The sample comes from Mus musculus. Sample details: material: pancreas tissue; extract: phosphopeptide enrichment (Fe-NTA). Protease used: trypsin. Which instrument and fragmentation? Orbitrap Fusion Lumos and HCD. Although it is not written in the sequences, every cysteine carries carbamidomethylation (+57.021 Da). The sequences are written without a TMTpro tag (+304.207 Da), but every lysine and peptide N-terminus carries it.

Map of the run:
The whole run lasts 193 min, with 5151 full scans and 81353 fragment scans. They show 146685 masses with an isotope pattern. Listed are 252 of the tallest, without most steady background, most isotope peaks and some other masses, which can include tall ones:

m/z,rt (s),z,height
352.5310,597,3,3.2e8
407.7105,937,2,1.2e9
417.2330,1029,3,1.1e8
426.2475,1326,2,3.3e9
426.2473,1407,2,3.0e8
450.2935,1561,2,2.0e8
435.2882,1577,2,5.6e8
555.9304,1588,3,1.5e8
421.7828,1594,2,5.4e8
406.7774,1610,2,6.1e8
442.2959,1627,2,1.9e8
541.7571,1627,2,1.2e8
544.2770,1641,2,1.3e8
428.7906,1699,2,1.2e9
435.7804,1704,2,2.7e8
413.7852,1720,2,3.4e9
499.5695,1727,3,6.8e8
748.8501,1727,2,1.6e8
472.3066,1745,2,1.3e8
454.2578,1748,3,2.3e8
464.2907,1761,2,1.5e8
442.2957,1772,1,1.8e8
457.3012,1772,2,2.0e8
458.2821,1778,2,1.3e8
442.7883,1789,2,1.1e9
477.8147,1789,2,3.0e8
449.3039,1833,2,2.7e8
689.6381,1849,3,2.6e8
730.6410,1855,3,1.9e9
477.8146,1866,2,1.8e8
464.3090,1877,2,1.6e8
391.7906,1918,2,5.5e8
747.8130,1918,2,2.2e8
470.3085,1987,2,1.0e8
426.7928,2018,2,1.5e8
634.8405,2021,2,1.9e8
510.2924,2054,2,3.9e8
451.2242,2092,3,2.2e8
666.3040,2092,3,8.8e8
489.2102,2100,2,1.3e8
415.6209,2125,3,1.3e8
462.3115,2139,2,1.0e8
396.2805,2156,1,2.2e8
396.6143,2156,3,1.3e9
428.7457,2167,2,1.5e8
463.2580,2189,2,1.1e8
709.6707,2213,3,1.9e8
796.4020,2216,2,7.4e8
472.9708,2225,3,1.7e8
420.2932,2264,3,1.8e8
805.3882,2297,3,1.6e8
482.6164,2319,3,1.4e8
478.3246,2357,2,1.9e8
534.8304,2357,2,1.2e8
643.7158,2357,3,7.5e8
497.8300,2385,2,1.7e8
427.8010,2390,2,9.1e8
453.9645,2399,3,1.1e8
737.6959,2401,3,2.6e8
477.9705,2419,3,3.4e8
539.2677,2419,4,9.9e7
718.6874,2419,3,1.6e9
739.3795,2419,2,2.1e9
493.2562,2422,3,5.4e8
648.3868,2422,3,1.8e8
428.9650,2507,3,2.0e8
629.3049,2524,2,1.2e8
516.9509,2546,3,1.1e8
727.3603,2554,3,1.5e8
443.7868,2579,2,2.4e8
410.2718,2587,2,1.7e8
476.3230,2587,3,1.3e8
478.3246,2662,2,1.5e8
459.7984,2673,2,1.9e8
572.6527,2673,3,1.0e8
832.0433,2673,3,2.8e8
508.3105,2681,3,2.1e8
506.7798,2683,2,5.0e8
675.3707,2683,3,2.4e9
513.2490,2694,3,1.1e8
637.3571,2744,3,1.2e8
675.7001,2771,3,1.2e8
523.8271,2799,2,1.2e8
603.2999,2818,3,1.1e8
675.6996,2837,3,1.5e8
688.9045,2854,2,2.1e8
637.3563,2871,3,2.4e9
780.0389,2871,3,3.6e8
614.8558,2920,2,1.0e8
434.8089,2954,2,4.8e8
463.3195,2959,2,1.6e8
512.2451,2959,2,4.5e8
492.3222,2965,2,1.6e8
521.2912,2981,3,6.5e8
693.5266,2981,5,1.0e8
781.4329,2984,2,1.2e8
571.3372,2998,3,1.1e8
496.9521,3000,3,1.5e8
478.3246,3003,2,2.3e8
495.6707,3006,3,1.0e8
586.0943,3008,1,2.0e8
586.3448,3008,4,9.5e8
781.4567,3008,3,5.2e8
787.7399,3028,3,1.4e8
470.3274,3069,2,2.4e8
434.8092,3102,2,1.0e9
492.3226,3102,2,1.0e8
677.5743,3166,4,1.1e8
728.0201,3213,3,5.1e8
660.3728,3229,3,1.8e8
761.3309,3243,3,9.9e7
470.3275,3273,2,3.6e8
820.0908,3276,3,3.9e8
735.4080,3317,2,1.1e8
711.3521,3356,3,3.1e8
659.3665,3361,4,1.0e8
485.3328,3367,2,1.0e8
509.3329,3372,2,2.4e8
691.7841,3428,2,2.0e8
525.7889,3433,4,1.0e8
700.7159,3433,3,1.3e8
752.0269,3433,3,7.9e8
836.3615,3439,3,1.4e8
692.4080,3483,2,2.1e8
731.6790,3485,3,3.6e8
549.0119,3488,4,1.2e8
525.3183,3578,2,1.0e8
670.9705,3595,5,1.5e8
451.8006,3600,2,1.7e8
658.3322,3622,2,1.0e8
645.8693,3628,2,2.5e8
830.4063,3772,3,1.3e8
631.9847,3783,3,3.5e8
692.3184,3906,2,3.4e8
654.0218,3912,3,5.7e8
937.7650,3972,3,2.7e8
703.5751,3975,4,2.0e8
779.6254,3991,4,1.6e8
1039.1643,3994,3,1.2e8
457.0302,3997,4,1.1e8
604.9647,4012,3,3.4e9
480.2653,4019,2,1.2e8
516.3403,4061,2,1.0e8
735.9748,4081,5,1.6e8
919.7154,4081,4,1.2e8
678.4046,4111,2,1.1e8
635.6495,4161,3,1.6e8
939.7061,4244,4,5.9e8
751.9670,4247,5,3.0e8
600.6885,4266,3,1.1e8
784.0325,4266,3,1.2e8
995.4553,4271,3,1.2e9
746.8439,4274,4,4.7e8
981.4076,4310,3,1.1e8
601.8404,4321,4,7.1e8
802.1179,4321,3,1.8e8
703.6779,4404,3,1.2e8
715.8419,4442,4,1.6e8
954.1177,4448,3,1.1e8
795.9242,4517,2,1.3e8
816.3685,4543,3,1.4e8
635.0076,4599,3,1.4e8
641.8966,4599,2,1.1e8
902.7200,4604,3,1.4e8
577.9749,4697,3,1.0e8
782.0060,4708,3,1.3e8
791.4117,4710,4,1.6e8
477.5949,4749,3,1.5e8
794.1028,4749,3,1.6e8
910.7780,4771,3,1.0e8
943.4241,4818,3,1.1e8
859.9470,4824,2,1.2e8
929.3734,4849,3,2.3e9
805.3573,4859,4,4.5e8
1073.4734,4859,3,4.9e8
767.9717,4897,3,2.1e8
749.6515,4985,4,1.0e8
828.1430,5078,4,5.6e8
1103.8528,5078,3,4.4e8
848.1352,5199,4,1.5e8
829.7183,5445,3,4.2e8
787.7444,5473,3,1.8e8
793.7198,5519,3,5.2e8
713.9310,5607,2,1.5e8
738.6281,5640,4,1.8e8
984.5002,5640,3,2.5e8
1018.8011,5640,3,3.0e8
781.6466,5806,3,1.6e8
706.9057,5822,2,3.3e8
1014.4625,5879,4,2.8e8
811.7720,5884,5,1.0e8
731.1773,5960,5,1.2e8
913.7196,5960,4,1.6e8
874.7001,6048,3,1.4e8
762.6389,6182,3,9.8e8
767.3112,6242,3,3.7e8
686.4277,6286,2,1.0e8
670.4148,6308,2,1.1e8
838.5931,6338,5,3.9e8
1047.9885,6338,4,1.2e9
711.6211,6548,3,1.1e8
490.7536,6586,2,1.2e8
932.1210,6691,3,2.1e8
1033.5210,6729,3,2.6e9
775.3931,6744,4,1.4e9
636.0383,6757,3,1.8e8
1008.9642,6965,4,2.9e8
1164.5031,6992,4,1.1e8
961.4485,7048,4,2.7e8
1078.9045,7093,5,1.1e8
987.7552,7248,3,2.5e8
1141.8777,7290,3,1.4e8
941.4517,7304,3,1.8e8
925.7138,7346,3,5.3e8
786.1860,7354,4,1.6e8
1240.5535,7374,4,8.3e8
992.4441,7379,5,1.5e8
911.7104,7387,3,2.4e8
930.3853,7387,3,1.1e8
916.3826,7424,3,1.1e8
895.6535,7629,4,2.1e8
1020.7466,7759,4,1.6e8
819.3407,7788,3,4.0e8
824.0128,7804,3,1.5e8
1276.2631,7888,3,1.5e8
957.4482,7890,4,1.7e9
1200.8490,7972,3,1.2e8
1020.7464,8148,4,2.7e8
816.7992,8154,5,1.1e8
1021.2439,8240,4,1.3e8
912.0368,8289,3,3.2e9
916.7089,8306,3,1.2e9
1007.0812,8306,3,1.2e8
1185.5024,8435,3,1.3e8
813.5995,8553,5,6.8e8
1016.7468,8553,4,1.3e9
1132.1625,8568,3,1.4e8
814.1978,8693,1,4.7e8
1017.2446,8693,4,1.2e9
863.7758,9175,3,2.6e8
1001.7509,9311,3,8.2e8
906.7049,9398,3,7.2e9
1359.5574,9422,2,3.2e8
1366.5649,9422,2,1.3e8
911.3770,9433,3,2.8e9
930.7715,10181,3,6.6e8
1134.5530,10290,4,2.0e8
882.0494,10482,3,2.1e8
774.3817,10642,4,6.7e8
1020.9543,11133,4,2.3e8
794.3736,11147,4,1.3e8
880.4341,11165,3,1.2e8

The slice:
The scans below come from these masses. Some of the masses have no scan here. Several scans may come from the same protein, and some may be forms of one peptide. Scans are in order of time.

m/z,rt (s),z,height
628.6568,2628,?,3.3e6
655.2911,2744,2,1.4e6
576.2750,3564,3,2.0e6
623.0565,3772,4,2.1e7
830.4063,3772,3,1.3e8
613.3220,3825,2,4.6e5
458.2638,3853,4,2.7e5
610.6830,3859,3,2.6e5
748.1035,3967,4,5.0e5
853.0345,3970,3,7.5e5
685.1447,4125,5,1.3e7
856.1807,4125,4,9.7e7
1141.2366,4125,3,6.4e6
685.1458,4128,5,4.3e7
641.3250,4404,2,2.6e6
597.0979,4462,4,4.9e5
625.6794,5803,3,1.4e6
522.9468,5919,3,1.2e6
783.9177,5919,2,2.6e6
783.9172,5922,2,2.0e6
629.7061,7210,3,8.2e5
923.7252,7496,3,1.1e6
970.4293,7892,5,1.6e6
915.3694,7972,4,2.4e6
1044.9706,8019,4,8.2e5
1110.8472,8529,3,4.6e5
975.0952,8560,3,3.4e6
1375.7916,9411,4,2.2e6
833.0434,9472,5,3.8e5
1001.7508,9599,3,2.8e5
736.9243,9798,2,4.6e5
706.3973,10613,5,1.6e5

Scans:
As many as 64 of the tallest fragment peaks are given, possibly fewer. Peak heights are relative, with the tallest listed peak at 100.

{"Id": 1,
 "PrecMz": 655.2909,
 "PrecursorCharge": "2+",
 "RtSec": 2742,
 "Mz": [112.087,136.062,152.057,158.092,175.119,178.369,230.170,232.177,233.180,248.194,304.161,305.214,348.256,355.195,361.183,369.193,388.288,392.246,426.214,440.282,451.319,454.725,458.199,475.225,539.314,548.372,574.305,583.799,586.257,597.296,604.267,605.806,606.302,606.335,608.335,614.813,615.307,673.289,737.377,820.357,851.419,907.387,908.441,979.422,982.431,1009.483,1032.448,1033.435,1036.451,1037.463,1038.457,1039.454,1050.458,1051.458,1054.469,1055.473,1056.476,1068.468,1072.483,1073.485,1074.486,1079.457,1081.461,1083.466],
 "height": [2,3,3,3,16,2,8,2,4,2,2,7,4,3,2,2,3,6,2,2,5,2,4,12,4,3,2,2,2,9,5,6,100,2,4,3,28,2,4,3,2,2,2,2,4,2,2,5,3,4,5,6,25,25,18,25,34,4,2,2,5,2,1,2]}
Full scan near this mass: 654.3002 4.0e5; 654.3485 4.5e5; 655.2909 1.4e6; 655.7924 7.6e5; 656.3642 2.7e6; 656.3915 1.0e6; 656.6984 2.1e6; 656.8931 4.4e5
Marked peaks: 175.119: y1 +R, 304.161: y2 +E, 361.183: y3 +G, 475.225: y4 +N, 604.267: y5 +E, 392.246: b1 +S, 539.314: b2 +F, 158.092: y1-NH3, 458.199: y4-NH3, 586.257: y5-H2O, 673.289: y6-H3PO4, 820.357: y7-H3PO4, 608.335: b3-H3PO4, 737.377: b4-H3PO4, 851.419: b5-H3PO4, 908.441: b6-H3PO4, 606.302: precursor-H3PO4 2+, 112.087: R-NH3 immonium, 305.214: intact tag
Candidate: SFS[Phospho]ENGER, 0.99

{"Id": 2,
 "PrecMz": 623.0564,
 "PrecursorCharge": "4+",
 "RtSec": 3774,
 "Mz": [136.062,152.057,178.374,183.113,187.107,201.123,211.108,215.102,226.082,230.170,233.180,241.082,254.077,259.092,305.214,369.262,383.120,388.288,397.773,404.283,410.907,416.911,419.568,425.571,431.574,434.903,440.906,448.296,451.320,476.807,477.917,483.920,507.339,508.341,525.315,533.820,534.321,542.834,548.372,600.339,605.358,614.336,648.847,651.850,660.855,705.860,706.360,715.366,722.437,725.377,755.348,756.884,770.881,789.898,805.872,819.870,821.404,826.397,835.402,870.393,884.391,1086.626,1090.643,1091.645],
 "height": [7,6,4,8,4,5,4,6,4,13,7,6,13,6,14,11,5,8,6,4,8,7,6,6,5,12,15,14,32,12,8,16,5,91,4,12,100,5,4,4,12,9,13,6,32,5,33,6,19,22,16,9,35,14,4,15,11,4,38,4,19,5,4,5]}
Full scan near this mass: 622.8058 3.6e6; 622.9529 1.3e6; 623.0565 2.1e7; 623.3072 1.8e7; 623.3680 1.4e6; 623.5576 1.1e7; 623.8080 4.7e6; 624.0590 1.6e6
Marked peaks: 451.320: y1 +K, 508.341: y2 +G, 722.437: y4 +VD, 369.262: b1 2+ +K, 397.773: b2 2+ +G, 448.296: b3 2+ +T, 476.807: b4 2+ +G, 534.321: b5 2+ +D, 614.336: b6 2+ +C, 755.348: b8 2+ +S[Phospho]D, 819.870: b9 2+ +E, 884.391: b10 2+ +E, 605.358: y3-H2O, 525.315: b5-H2O 2+, 648.847: b7-H3PO4 2+, 706.360: b8-H3PO4 2+, 770.881: b9-H3PO4 2+, 835.402: b10-H3PO4 2+, 187.107: int. VD-CO, 215.102: int. VD, 241.082: int. EE-H2O, 259.092: int. EE, 305.214: intact tag
Candidate: KGTGDCS[Phospho]DEEVDGK, 0.99

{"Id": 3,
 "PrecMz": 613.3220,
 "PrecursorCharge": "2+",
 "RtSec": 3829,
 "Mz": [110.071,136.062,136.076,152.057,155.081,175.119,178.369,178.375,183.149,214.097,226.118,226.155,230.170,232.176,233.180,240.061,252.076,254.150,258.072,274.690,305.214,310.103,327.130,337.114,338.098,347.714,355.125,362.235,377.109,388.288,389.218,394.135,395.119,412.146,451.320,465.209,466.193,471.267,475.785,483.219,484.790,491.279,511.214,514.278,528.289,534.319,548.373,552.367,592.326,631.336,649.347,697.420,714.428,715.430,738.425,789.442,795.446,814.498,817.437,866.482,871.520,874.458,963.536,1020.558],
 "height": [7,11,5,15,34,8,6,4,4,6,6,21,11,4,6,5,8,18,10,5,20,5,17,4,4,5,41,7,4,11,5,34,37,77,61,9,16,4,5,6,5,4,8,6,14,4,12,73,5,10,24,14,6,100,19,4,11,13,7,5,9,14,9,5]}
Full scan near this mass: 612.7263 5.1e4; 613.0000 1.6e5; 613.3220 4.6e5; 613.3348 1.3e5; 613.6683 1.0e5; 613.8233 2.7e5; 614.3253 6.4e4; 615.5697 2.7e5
Marked peaks: none made
Candidate: no reliable match
Some peaks fit a peptide that may have been co-isolated: GETGPAGPAGPIGPAGAR, 3+, precursor 613.00. Ions: 175.119: y1, 471.267: y5, 491.279: b2, 528.289: y6, 592.326: b3, 649.347: b4, 738.425: y8, 795.446: y9, 817.437: b6, 866.482: y10, 874.458: b7, 963.536: y11, 1020.558: y12

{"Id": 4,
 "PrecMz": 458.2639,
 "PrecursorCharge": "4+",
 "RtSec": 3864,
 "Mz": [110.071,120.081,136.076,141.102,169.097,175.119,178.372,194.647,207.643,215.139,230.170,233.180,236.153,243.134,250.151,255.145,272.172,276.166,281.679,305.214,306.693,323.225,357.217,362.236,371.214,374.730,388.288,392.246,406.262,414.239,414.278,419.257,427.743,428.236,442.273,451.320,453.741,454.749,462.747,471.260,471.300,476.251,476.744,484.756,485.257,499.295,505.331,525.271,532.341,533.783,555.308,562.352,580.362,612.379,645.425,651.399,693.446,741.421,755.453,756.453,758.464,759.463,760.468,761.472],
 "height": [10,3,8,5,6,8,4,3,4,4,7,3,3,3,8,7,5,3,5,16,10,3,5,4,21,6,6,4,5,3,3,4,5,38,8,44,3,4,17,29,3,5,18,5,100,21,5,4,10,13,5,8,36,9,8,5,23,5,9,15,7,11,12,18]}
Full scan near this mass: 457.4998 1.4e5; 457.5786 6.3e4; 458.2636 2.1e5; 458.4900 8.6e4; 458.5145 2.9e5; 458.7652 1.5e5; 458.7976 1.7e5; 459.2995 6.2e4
Marked peaks: 451.320: y1 +K, 580.362: y2 +E, 693.446: y3 +L, 362.236: b1 +G, 499.295: b2 +H, 250.151: b2 2+, 612.379: b3 +L, 306.693: b3 2+, 741.421: b4 +E, 371.214: b4 2+, 428.236: b5 2+ +N, 485.257: b6 2+ +N, 533.783: b7 2+ +P, 562.352: y2-H2O, 281.679: y2-H2O 2+, 476.251: b6-H2O 2+, 476.744: b6-NH3 2+, 525.271: b7-NH3 2+, 471.300: a2, 141.102: int. PA-CO, 169.097: int. PA, 215.139: int. LE-CO, 243.134: int. LE, 110.071: H immonium, 305.214: intact tag
Candidate: GHLENNPALEK, 0.99

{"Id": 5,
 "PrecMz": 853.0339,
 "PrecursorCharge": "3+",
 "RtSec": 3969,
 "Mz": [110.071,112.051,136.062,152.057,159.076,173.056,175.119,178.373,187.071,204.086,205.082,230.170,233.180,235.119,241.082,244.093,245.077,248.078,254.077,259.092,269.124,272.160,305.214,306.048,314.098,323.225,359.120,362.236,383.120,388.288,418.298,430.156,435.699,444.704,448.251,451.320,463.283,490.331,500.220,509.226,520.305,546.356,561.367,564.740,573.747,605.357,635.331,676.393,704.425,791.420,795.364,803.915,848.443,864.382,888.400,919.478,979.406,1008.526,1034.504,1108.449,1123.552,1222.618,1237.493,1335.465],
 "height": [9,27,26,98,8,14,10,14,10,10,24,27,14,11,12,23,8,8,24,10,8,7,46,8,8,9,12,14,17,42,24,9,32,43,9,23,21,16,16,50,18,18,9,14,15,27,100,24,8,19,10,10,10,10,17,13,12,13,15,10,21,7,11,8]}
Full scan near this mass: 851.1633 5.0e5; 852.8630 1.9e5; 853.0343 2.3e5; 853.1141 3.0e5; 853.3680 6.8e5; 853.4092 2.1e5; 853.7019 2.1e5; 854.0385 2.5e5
Marked peaks: 205.082: y2 +DA, 1008.526: y8, 1123.552: y9 +D, 1222.618: y10 +V, 362.236: b1 +G, 463.283: b2 +T, 520.305: b3 +G, 635.331: b4 +D, 795.364: b5 +C, 1335.465: b9, 187.071: y2-H2O, 430.156: y5-H2O, 864.382: b6-H3PO4, 979.406: b7-H3PO4, 1108.449: b8-H3PO4, 1237.493: b9-H3PO4, 244.093: int. ADG, 359.120: int. DGAD, 561.367: int. GKA, 605.357: int. DGK, 676.393: int. DGKA, 704.425: int. VDGK, 305.214: intact tag
Candidate: GTGDCS[Phospho]DEEVDGKADGADA, 0.99

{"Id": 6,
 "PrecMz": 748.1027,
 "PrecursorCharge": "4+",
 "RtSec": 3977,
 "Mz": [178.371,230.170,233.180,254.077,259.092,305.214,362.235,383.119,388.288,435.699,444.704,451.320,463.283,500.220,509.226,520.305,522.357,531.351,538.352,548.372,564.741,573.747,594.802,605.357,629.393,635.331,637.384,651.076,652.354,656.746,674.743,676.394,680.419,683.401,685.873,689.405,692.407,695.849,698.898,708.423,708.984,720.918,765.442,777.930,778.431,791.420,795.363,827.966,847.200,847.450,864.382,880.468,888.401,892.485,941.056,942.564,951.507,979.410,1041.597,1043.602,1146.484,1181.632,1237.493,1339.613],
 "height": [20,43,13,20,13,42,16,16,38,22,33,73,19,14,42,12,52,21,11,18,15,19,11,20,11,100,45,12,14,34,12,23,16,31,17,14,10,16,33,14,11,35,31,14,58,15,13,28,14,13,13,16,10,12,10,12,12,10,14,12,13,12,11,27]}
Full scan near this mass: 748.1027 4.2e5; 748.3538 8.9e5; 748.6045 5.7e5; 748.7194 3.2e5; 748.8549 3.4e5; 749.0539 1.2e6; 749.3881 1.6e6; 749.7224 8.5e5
Against scan 5, this peptide measures about 432.30 Da heavier. The peaks in common include that scan's b1, b2, b3, b4 and b5. Shifted by that mass: scan 5's y2 to 637.384 (y3 here).
Marked peaks: 451.320: y1 +K, 522.357: y2 +A, 637.384: y3 +D, 708.423: y4 +A, 765.442: y5 +G, 880.468: y6 +D, 951.507: y7 +A, 692.407: y8 2+ +K, 720.918: y9 2+ +G, 778.431: y10 2+ +D, 827.966: y11 2+ +V, 892.485: y12 2+ +E, 362.235: b1 +G, 463.283: b2 +T, 520.305: b3 +G, 635.331: b4 +D, 795.363: b5 +C, 683.401: y8-H2O 2+, 864.382: b6-H3PO4, 979.410: b7-H3PO4, 1237.493: b9-H3PO4, 259.092: int. EE, 605.357: int. DGK, 676.394: int. DGKA, 305.214: intact tag
Candidate: GTGDCS[Phospho]DEEVDGKADGADAK, 0.99

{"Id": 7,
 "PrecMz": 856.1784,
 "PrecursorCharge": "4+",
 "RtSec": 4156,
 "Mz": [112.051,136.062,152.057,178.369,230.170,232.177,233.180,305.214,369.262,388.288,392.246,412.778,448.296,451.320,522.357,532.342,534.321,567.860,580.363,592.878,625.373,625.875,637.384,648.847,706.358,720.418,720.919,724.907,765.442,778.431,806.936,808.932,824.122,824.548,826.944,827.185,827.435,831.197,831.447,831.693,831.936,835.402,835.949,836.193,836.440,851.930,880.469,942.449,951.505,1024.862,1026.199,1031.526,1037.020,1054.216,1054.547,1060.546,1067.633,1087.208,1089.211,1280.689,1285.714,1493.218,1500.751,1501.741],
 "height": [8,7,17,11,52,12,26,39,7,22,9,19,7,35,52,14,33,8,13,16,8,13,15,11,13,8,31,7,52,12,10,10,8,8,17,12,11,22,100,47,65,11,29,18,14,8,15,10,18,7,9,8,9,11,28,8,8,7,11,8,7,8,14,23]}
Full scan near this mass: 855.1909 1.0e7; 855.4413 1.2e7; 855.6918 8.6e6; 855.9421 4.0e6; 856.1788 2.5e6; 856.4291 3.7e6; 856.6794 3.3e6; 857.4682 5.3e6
Against scan 6, this peptide measures about 432.30 Da heavier. Recurring here: scan 6's y1, y2, y3, y5, y6, y7, y9 2+ and y10 2+. Moved by the same mass: scan 6's b4 to 1067.633 (b5 here).
Marked peaks: 451.320: y1 +K, 522.357: y2 +A, 637.384: y3 +D, 765.442: y5 +GA, 880.469: y6 +D, 951.505: y7 +A, 720.919: y9 2+ +GK, 778.431: y10 2+ +D, 369.262: b1 2+ +K, 448.296: b3 2+ +GT, 1067.633: b5 +GD, 534.321: b5 2+, 648.847: b7-H3PO4 2+, 706.358: b8-H3PO4 2+, 835.402: b10-H3PO4 2+, 942.449: b12-H3PO4 2+, 851.930: precursor-NH3 4+, 305.214: intact tag
Candidate: KGTGDCS[Phospho]DEEVDGKADGADAK, 0.99

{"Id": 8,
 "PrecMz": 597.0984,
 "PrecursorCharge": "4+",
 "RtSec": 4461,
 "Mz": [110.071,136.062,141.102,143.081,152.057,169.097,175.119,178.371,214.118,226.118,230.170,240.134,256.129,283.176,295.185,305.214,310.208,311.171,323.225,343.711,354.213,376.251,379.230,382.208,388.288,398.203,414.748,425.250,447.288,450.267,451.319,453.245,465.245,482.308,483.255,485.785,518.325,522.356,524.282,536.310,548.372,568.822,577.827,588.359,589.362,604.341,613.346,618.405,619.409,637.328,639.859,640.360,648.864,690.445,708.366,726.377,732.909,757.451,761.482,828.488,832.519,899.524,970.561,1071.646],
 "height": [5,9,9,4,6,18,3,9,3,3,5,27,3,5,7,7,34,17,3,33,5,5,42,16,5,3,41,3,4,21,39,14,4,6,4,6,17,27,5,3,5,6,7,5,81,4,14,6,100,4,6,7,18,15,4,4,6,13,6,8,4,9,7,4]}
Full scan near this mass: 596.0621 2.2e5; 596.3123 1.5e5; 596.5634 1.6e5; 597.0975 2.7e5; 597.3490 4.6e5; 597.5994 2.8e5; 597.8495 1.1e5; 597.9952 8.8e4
Marked peaks: 451.319: y1 +K, 522.356: y2 +A, 619.409: y3 +P, 310.208: y3 2+, 690.445: y4 +A, 761.482: y5 +A, 832.519: y6 +A, 1071.646: y9 +PAA, 376.251: b1 +A, 447.288: b2 +A, 518.325: b3 +A, 589.362: b4 +A, 757.451: b6 +PA, 828.488: b7 +A, 899.524: b8 +A, 970.561: b9 +A, 141.102: int. AP-CO, 143.081: int. AA, 169.097: int. AP, 214.118: int. AAA, 240.134: int. AAP, 311.171: int. AAAP, 382.208: int. PAAAA, 453.245: int. PAAAAA, 483.255: int. PAAAAT, 305.214: intact tag
Candidate: AAAAPAAAATTAAPAAAAAPAK, 0.99

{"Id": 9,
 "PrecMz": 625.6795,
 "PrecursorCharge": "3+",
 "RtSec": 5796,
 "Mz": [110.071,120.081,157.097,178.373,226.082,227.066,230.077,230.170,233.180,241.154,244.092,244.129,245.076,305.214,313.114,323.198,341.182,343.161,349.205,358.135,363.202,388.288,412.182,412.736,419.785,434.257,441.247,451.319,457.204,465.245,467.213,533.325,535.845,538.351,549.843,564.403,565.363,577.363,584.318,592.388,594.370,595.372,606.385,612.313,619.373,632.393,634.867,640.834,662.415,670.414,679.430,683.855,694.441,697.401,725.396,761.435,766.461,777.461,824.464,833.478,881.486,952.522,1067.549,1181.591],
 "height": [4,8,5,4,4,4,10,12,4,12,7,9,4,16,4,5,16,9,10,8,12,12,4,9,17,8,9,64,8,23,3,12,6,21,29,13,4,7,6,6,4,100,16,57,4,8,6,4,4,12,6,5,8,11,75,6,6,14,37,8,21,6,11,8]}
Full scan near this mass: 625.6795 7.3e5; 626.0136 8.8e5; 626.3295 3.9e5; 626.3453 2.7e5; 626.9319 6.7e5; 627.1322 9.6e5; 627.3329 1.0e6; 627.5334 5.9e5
Marked peaks: 451.319: y1 +K, 538.351: y2 +S, 595.372: y3 +G, 694.441: y4 +V, 465.245: b1 +C, 612.313: b2 +F, 725.396: b3 +I, 824.464: b4 +V, 881.486: b5 +G, 952.522: b6 +A, 1067.549: b7 +D, 1181.591: b8 +N, 577.363: y3-H2O, 584.318: a2, 697.401: a3, 157.097: int. VG, 230.077: int. DN, 244.092: int. GAD, 244.129: int. VGS, 343.161: int. VGAD, 358.135: int. GADN, 120.081: F immonium, 305.214: intact tag
Candidate: CFIVGADNVGSK, 0.99

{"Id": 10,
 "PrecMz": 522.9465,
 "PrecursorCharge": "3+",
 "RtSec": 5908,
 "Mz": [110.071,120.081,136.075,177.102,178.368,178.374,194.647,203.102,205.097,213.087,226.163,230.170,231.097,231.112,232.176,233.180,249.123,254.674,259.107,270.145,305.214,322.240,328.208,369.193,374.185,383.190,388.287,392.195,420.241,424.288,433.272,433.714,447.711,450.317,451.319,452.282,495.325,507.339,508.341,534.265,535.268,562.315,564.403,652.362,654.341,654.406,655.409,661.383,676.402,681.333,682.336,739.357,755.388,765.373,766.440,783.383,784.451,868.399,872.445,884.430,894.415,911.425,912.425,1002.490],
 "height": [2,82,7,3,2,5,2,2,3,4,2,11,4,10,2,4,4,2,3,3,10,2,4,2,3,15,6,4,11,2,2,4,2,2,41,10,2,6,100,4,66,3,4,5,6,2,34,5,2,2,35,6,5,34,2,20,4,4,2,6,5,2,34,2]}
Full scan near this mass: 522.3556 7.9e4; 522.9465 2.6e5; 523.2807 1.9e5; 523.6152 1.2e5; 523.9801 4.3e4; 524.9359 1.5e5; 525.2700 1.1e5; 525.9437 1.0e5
Marked peaks: 451.319: y1 +K, 226.163: y1 2+, 508.341: y2 +G, 254.674: y2 2+, 655.409: y3 +F, 328.208: y3 2+, 784.451: y4 +E, 420.241: b1 +D, 535.268: b2 +D, 682.336: b3 +F, 783.383: b4 +T, 912.425: b5 +E, 766.440: y4-H2O, 765.373: b4-H2O, 894.415: b5-H2O, 654.341: a3, 755.388: a4, 884.430: a5, 177.102: int. FG-CO, 203.102: int. TE-CO, 205.097: int. FG, 213.087: int. TE-H2O, 231.097: int. TE, 231.112: int. FT-H2O, 249.123: int. FT, 120.081: F immonium, 305.214: intact tag
Candidate: DDFTEFGK, 0.99

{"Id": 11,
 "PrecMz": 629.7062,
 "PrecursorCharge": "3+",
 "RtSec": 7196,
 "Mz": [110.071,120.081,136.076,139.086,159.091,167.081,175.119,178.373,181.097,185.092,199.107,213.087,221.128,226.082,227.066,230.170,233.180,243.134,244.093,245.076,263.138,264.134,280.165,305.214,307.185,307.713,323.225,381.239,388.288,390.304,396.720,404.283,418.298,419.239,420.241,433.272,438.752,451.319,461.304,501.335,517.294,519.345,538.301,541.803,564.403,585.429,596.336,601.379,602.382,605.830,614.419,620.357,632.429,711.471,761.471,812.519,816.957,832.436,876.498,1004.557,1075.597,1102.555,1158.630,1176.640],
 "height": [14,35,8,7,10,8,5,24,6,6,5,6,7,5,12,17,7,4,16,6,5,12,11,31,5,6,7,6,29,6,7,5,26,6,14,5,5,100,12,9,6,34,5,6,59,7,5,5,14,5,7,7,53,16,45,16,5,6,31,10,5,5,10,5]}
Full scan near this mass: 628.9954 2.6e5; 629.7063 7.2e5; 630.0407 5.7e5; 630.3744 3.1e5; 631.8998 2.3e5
Marked peaks: 451.319: y1 +K, 564.403: y2 +I, 711.471: y3 +F, 812.519: y4 +T, 418.298: b1 +L, 519.345: b2 +T, 632.429: b3 +L, 761.471: b4 +E, 876.498: b5 +D, 1004.557: b6 +Q, 1075.597: b7 +A, 1176.640: b8 +T, 433.272: y5-H2O 2+, 501.335: b2-H2O, 614.419: b3-H2O, 1158.630: b8-H2O, 390.304: a1, 227.066: int. ED-H2O, 243.134: int. LE, 244.093: int. DQ, 245.076: int. ED, 120.081: F immonium, 305.214: intact tag
Candidate: LTLEDQATFIK, 0.99

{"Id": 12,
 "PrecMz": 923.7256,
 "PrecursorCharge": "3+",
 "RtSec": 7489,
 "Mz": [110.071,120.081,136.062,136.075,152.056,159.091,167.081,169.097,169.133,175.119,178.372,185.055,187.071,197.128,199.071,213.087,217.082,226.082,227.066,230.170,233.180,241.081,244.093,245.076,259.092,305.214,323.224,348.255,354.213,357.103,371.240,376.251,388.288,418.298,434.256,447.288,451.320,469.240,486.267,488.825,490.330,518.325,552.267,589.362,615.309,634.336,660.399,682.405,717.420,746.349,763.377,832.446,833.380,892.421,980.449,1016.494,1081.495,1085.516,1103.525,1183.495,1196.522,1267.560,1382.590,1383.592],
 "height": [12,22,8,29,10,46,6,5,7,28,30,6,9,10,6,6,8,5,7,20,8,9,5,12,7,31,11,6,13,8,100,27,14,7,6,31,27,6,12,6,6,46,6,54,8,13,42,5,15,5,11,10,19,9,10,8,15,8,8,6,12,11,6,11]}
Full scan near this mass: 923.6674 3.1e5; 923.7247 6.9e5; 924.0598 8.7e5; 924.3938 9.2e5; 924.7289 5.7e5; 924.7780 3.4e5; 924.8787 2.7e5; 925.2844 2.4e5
Marked peaks: 175.119: y1 +R, 371.240: y3 +PV, 486.267: y4 +D, 615.309: y5 +E, 746.349: y6 +M, 833.380: y7 +S, 980.449: y8 +F, 1081.495: y9 +T, 1196.522: y10 +D, 1267.560: y11 +A, 1382.590: y12 +D, 376.251: b1 +A, 447.288: b2 +A, 518.325: b3 +A, 589.362: b4 +A, 660.399: b5 +A, 717.420: b6 +G, 832.446: b7 +D, 354.213: y3-NH3, 469.240: y4-NH3, 1016.494: b9-H3PO4, 1103.525: b10-H3PO4, 1183.495: b10-H2O, 348.255: a1, 490.330: a3, 169.133: int. PV-CO, 187.071: int. DA, 197.128: int. PV, 199.071: int. DT-H2O, 213.087: int. DP, 217.082: int. DT, 227.066: int. ED-H2O, 244.093: int. AGD, 245.076: int. ED, 120.081: F immonium, 159.091: W immonium, 305.214: intact tag
Candidate: AAAAAGDS[Phospho]DSWDADTFSMEDPVR, 0.90; or AAAAAGDSDS[Phospho]WDADTFSMEDPVR, 0.05
The peaks do not settle the modification site.

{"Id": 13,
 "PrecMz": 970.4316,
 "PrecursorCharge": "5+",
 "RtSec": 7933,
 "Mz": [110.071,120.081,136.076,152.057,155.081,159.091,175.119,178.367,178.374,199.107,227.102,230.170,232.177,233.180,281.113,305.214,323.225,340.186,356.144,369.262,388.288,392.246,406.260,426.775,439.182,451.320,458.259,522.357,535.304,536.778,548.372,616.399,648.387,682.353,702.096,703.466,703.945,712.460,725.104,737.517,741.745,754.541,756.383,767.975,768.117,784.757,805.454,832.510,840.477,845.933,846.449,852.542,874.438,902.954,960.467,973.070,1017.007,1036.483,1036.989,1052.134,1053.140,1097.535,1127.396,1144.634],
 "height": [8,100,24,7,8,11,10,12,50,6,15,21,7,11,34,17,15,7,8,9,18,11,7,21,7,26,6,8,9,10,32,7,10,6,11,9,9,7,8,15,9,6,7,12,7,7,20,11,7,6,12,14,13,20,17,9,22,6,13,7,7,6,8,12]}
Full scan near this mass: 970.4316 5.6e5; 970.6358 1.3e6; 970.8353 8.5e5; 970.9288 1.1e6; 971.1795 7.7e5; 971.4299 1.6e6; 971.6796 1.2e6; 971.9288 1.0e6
Marked peaks: 175.119: y1 +R, 845.933: y12 2+, 874.438: y13 2+ +G, 902.954: y14 2+ +G, 960.467: y15 2+ +D, 1017.007: y16 2+ +I, 406.260: b1 +T, 535.304: b2 +E, 648.387: b3 +L, 846.449: b5-H3PO4, 356.144: int. PEE, 439.182: int. PPED, 120.081: F immonium, 305.214: intact tag
Candidate: TELES[Phospho]PEESGPPEDEEDAEDFVIDGGPEEAAAKEEEQR, 0.90

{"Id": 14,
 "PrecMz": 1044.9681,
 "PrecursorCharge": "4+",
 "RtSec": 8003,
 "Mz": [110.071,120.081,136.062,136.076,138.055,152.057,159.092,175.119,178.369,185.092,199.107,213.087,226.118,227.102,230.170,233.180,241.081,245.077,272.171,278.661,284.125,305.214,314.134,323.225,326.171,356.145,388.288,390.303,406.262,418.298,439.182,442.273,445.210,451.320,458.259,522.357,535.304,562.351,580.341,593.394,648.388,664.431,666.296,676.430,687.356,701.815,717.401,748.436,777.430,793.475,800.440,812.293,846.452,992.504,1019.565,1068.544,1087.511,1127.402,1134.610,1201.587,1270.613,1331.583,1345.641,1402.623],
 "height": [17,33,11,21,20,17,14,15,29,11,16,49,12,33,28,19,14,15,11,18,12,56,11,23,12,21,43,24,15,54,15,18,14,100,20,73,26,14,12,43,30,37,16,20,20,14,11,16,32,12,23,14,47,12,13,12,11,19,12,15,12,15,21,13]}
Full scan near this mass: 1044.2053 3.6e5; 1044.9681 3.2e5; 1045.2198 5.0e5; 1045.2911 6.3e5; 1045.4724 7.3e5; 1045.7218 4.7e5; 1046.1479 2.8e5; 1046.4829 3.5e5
Relative to scan 13, the neutral mass is about 671.28 Da lighter. Recurring here: that scan's b1, b2 and b3.
Marked peaks: 451.320: y1 +K, 522.357: y2 +A, 593.394: y3 +A, 664.431: y4 +A, 793.475: y5 +E, 1019.565: y7 +PE, 406.262: b1 +T, 535.304: b2 +E, 648.388: b3 +L, 777.430: b4 +E, 846.452: b5-H3PO4, 1201.587: b8-H3PO4, 1345.641: b10-H3PO4, 284.125: int. GPE, 356.145: int. PEE, 439.182: int. PPED, 120.081: F immonium, 305.214: intact tag
Candidate: TELES[Phospho]PEESGPPEDEEDAEDFVIDGGPEEAAAK, 0.90

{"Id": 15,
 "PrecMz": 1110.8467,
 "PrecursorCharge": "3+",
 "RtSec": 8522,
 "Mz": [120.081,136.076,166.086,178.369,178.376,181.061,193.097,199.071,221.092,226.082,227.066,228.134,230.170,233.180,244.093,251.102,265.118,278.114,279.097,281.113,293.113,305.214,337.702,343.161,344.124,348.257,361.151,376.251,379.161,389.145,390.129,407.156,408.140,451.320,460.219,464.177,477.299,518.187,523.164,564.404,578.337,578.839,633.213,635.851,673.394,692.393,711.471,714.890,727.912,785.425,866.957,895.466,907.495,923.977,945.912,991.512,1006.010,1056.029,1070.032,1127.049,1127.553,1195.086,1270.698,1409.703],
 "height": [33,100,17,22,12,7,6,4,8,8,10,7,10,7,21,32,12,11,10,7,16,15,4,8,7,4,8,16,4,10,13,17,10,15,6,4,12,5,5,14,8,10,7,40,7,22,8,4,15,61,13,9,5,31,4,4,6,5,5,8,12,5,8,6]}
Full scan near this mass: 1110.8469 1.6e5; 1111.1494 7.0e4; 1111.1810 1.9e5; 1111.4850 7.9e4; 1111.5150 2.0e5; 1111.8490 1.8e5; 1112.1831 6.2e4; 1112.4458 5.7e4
Marked peaks: 166.086: y1 +F, 281.113: y2 +D, 376.251: b1 +A, 477.299: b2 +T, 578.337: b5 2+ +MKD, 1270.698: b6 +D, 635.851: b6 2+, 692.393: b7 2+ +L, 727.912: b8 2+ +A, 785.425: b9 2+ +D, 866.957: b10 2+ +Y, 895.466: b11 2+ +G, 923.977: b12 2+ +G, 1070.032: b14 2+ +YE, 1127.049: b16 2+ +GG, 348.257: a1, 193.097: int. YG-CO, 221.092: int. YG, 228.134: int. VQ, 244.093: int. QD, 251.102: int. DY-CO, 265.118: int. YE-CO, 278.114: int. YGG, 279.097: int. DY, 293.113: int. YE, 343.161: int. VQD, 390.129: int. DYE-H2O, 407.156: int. QDY, 408.140: int. DYE, 523.164: int. DYED, 120.081: F immonium, 136.076: Y immonium, 305.214: intact tag, 578.839: b5 2+ iso1, 1127.553: b16 2+ iso1
Candidate: ATMKDDLADYGGYEGGYVQDYEDF, 0.99

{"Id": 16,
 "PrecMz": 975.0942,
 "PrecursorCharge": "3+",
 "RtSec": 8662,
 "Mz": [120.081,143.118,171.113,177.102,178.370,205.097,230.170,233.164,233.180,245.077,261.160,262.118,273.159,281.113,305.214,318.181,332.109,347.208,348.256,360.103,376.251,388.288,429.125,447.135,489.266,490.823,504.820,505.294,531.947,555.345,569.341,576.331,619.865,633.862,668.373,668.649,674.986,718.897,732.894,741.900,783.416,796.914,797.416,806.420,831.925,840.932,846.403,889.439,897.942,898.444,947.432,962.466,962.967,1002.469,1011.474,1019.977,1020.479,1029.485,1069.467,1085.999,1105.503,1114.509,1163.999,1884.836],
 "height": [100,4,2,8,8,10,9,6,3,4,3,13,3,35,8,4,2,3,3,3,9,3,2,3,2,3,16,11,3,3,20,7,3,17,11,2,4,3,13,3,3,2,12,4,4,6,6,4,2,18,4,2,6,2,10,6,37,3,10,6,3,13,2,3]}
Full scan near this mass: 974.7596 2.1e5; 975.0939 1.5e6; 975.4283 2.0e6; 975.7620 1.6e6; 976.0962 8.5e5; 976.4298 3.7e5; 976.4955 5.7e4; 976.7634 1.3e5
Marked peaks: 281.113: y2 +FD, 376.251: b1 +A, 505.294: b2 +E, 576.331: b3 +A, 504.820: b4 2+ +K, 569.341: b5 2+ +E, 633.862: b6 2+ +E, 846.403: b9 2+ +S[Phospho]EE, 947.432: b11 2+ +SD, 1069.467: b13 2+ +ED, 668.373: b7-H3PO4 2+, 732.894: b8-H3PO4 2+, 797.416: b9-H3PO4 2+, 840.932: b10-H3PO4 2+, 898.444: b11-H3PO4 2+, 962.967: b12-H3PO4 2+, 1020.479: b13-H3PO4 2+, 1085.999: b14-H3PO4 2+, 1114.509: b15-H3PO4 2+, 348.256: a1, 143.118: int. GL-CO, 171.113: int. GL, 177.102: int. GF-CO, 205.097: int. GF, 233.164: int. LF-CO, 245.077: int. DE, 261.160: int. LF, 262.118: int. GFG, 318.181: int. FGL, 332.109: int. ESD, 360.103: int. DED, 447.135: int. SDED, 120.081: F immonium, 305.214: intact tag
Candidate: AEAKEES[Phospho]EESDEDMGFGLFD, 0.99

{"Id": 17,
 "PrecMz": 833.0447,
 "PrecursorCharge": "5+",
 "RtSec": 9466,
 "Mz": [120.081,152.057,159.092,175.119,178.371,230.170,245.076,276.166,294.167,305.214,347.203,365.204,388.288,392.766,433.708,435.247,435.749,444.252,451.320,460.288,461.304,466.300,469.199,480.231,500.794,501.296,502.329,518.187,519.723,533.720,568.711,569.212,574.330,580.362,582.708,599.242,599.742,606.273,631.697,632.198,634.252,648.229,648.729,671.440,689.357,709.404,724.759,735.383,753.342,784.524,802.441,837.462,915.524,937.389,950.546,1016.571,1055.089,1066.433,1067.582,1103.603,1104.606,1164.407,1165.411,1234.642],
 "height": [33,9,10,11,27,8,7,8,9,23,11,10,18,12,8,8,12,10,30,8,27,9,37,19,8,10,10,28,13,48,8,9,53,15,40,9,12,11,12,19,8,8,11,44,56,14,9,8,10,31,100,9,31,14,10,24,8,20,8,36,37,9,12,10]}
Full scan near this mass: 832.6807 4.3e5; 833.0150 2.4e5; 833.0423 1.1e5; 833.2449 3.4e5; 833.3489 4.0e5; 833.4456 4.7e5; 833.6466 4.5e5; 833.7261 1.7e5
Marked peaks: 451.320: y1 +K, 580.362: y2 +E, 709.404: y3 +E, 837.462: y4 +Q, 950.546: y5 +L, 461.304: b2 +GV, 671.440: b4 +PI, 784.524: b5 +I, 1055.089: b14 2+, 1234.642: y16-NH3 2+, 120.081: F immonium, 305.214: intact tag
Candidate: GVPIIFADELDDSKPPPSSS[Phospho]M[Oxidation]PLILQEEK, 0.30; or GVPIIFADELDDSKPPPS[Phospho]SSM[Oxidation]PLILQEEK, 0.30; or GVPIIFADELDDSKPPPSS[Phospho]SM[Oxidation]PLILQEEK, 0.25
The peaks do not settle the modification site.

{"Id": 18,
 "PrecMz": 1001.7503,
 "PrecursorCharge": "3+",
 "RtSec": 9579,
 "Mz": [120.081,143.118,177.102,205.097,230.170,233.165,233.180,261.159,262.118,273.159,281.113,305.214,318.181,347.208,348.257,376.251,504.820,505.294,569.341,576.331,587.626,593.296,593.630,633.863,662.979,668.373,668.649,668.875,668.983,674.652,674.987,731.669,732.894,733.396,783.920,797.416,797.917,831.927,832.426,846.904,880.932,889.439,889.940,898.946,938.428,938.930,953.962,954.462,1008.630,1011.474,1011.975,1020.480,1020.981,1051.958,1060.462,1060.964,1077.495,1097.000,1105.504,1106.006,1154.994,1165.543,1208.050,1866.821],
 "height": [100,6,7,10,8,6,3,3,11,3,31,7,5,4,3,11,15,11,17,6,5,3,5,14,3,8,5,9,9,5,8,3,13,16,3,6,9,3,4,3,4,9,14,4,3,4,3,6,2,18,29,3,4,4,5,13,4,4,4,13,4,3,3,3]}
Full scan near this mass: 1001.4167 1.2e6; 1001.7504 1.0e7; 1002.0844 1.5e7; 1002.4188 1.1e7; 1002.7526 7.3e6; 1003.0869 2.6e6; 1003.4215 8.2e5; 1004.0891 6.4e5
Against scan 16, the neutral mass is about 79.97 Da heavier. Recurring here: scan 16's b1, b2, b3, b4 2+, b5 2+, b6 2+ and y2.
Marked peaks: 281.113: y2 +FD, 376.251: b1 +A, 505.294: b2 +E, 576.331: b3 +A, 1008.630: b4 +K, 504.820: b4 2+, 569.341: b5 2+ +E, 633.863: b6 2+ +E, 668.373: b7-H3PO4 2+, 732.894: b8-H3PO4 2+, 797.416: b9-H3PO4 2+, 938.428: b11-H3PO4 2+, 1060.462: b13-H3PO4 2+, 348.257: a1, 177.102: int. GF-CO, 205.097: int. GF, 233.165: int. LF-CO, 261.159: int. LF, 262.118: int. GFG, 318.181: int. FGL, 120.081: F immonium, 305.214: intact tag, 668.875: b7-H3PO4 2+ iso1, 733.396: b8-H3PO4 2+ iso1, 797.917: b9-H3PO4 2+ iso1, 938.930: b11-H3PO4 2+ iso1, 1060.964: b13-H3PO4 2+ iso1
Candidate: AEAKEES[Phospho]EES[Phospho]DEDMGFGLFD, 0.99

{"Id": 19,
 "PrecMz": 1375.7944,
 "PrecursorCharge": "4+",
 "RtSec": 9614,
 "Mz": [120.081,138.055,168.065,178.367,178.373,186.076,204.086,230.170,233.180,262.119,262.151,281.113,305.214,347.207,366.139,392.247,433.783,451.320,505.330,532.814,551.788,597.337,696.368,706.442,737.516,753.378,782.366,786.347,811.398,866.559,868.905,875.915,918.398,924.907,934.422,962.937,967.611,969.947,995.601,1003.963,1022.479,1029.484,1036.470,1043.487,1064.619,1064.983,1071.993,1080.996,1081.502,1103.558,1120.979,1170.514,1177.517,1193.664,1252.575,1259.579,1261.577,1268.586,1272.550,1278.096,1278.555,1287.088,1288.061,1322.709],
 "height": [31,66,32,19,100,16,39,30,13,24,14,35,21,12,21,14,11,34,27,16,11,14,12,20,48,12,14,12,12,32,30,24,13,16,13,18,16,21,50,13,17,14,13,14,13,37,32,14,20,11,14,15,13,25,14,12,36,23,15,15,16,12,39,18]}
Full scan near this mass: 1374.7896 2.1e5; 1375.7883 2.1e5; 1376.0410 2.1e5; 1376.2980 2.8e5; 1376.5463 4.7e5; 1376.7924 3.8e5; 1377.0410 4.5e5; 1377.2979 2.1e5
Marked peaks: none made
Candidate: no confident match

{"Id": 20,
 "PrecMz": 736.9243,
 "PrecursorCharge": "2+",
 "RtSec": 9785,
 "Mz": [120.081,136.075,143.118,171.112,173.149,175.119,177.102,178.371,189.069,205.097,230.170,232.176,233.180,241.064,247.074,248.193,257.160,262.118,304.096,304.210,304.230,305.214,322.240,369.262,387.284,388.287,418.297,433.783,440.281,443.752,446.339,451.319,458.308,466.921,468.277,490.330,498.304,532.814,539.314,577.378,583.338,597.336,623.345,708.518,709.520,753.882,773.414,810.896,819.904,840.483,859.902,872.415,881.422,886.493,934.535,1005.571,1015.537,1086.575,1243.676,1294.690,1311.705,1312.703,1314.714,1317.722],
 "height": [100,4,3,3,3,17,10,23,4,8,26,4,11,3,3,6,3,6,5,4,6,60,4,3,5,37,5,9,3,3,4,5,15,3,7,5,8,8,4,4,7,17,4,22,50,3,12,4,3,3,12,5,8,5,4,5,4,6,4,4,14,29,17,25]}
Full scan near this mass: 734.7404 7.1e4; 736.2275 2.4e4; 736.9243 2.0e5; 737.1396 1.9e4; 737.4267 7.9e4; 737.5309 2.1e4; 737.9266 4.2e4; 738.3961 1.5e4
Marked peaks: 175.119: y1 +R, 458.308: y4 +ALV, 934.535: y8, 1005.571: y9 +A, 468.277: b1 +Y, 539.314: b2 +A, 773.414: b4 +SF, 886.493: b5 +L, 1015.537: b6 +E, 1086.575: b7 +A, 257.160: y2-NH3, 369.262: y3-H2O, 440.281: a1, 120.081: F immonium, 136.075: Y immonium, 305.214: intact tag
Candidate: YASFLEALVR, 0.90

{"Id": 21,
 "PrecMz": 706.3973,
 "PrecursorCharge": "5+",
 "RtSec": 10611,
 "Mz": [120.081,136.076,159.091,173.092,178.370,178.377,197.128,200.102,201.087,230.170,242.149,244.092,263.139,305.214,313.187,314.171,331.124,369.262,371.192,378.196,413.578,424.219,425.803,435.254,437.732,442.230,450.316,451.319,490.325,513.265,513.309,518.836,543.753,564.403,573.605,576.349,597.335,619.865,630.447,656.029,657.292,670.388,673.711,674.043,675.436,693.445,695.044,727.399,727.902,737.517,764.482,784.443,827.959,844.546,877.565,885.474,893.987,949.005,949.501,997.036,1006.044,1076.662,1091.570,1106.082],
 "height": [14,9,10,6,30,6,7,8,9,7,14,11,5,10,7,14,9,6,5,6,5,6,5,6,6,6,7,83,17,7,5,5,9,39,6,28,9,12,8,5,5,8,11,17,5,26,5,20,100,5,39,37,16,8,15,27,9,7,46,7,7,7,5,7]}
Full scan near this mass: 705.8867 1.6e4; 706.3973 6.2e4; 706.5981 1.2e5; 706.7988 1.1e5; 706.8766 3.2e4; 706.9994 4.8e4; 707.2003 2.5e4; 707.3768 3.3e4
Marked peaks: 451.319: y1 +K, 564.403: y2 +L, 693.445: y3 +E, 764.482: y4 +A, 877.565: y5 +I, 1076.662: y7 +AQ, 737.517: b1 +K, 369.262: b1 2+, 425.803: b2 2+ +L, 490.325: b3 2+ +E, 518.836: b4 2+ +G, 576.349: b5 2+ +D, 619.865: b6 2+ +S, 670.388: b7 2+ +T, 727.902: b8 2+ +D, 784.443: b9 2+ +L, 827.959: b10 2+ +S, 885.474: b11 2+ +D, 949.501: b12 2+ +Q, 1006.044: b13 2+ +I, 1106.082: b15 2+ +AE, 675.436: y3-H2O, 997.036: b13-H2O 2+, 173.092: int. AE-CO, 200.102: int. QA, 201.087: int. AE, 242.149: int. QI, 244.092: int. DQ, 313.187: int. QIA, 314.171: int. IAE, 331.124: int. SDQ, 371.192: int. ELQ, 442.230: int. QIAE, 305.214: intact tag
Candidate: KLEGDSTDLSDQIAELQAQIAELK, 0.99

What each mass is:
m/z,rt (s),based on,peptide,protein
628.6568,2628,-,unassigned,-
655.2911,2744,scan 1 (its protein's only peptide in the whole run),SFS[Phospho]ENGER,Zfp36l2 (rests on one peptide)
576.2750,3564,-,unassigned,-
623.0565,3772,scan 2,KGTGDCS[Phospho]DEEVDGK,Myh9
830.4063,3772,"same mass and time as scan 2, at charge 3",KGTGDCS[Phospho]DEEVDGK,Myh9
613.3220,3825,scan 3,unassigned,-
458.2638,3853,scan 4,GHLENNPALEK,Rplp0
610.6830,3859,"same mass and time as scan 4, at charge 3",GHLENNPALEK,Rplp0
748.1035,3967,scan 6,GTGDCS[Phospho]DEEVDGKADGADAK,Myh9
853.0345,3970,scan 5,GTGDCS[Phospho]DEEVDGKADGADA,Myh9
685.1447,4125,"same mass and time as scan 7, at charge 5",KGTGDCS[Phospho]DEEVDGKADGADAK,Myh9
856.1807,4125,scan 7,KGTGDCS[Phospho]DEEVDGKADGADAK,Myh9
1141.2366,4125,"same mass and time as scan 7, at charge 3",KGTGDCS[Phospho]DEEVDGKADGADAK,Myh9
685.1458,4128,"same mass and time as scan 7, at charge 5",KGTGDCS[Phospho]DEEVDGKADGADAK,Myh9
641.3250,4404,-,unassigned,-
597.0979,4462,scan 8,AAAAPAAAATTAAPAAAAAPAK,Rplp0
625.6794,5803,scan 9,CFIVGADNVGSK,Rplp0
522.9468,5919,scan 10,DDFTEFGK,Eif3j1 (or a close relative)
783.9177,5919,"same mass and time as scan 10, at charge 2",DDFTEFGK,Eif3j1 (or a close relative)
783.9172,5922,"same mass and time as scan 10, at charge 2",DDFTEFGK,Eif3j1 (or a close relative)
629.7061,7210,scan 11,LTLEDQATFIK,Dag1
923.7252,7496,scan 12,AAAAAGDS[Phospho]DSWDADTFSMEDPVR (site uncertain),Eif3j1 (or a close relative)
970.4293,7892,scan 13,TELES[Phospho]PEESGPPEDEEDAEDFVIDGGPEEAAAKEEEQR,Ptprcap
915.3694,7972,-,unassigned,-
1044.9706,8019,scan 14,TELES[Phospho]PEESGPPEDEEDAEDFVIDGGPEEAAAK,Ptprcap
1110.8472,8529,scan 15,ATMKDDLADYGGYEGGYVQDYEDF,Eif3j1 (or a close relative)
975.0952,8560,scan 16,AEAKEES[Phospho]EESDEDMGFGLFD,Rplp0
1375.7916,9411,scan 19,unassigned,-
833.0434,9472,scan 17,GVPIIFADELDDSKPPPSSS[Phospho]M[Oxidation]PLILQEEK (site uncertain),Dag1
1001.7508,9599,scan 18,AEAKEES[Phospho]EES[Phospho]DEDMGFGLFD,Rplp0
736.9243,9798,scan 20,YASFLEALVR,Eif3j1 (or a close relative)
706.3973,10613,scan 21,KLEGDSTDLSDQIAELQAQIAELK,Myh9

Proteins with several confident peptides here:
- Scans 2, 5, 6, 7 and 21: 5 peptides of Myosin-9 (Myh9, Q8VDD5). These scans cover residues 1052-1075 and 1937-1957 of its 1960 residues.
- Scans 4, 8, 9, 16 and 18: 4 peptides of Large ribosomal subunit protein uL10 (Rplp0, P14869). These scans cover residues 27-38, 67-77 and 276-317 of its 317 residues.
- Scans 10, 12, 15 and 20: 4 peptides of Eukaryotic translation initiation factor 3 subunit J-A (Eif3j1, Q3UGC7). These scans cover residues 7-29, 157-164, 179-188 and 237-260 of its 261 residues. Each could also come from a close relative.
- Scans 11 and 17: 2 peptides of Dystroglycan 1 (Dag1, Q62165). These scans cover residues 781-791 and 793-821 of its 893 residues.
- Scans 13 and 14: 2 peptides of Protein tyrosine phosphatase receptor type C-associated protein (Ptprcap, Q64697). These scans cover residues 95-132 of its 197 residues.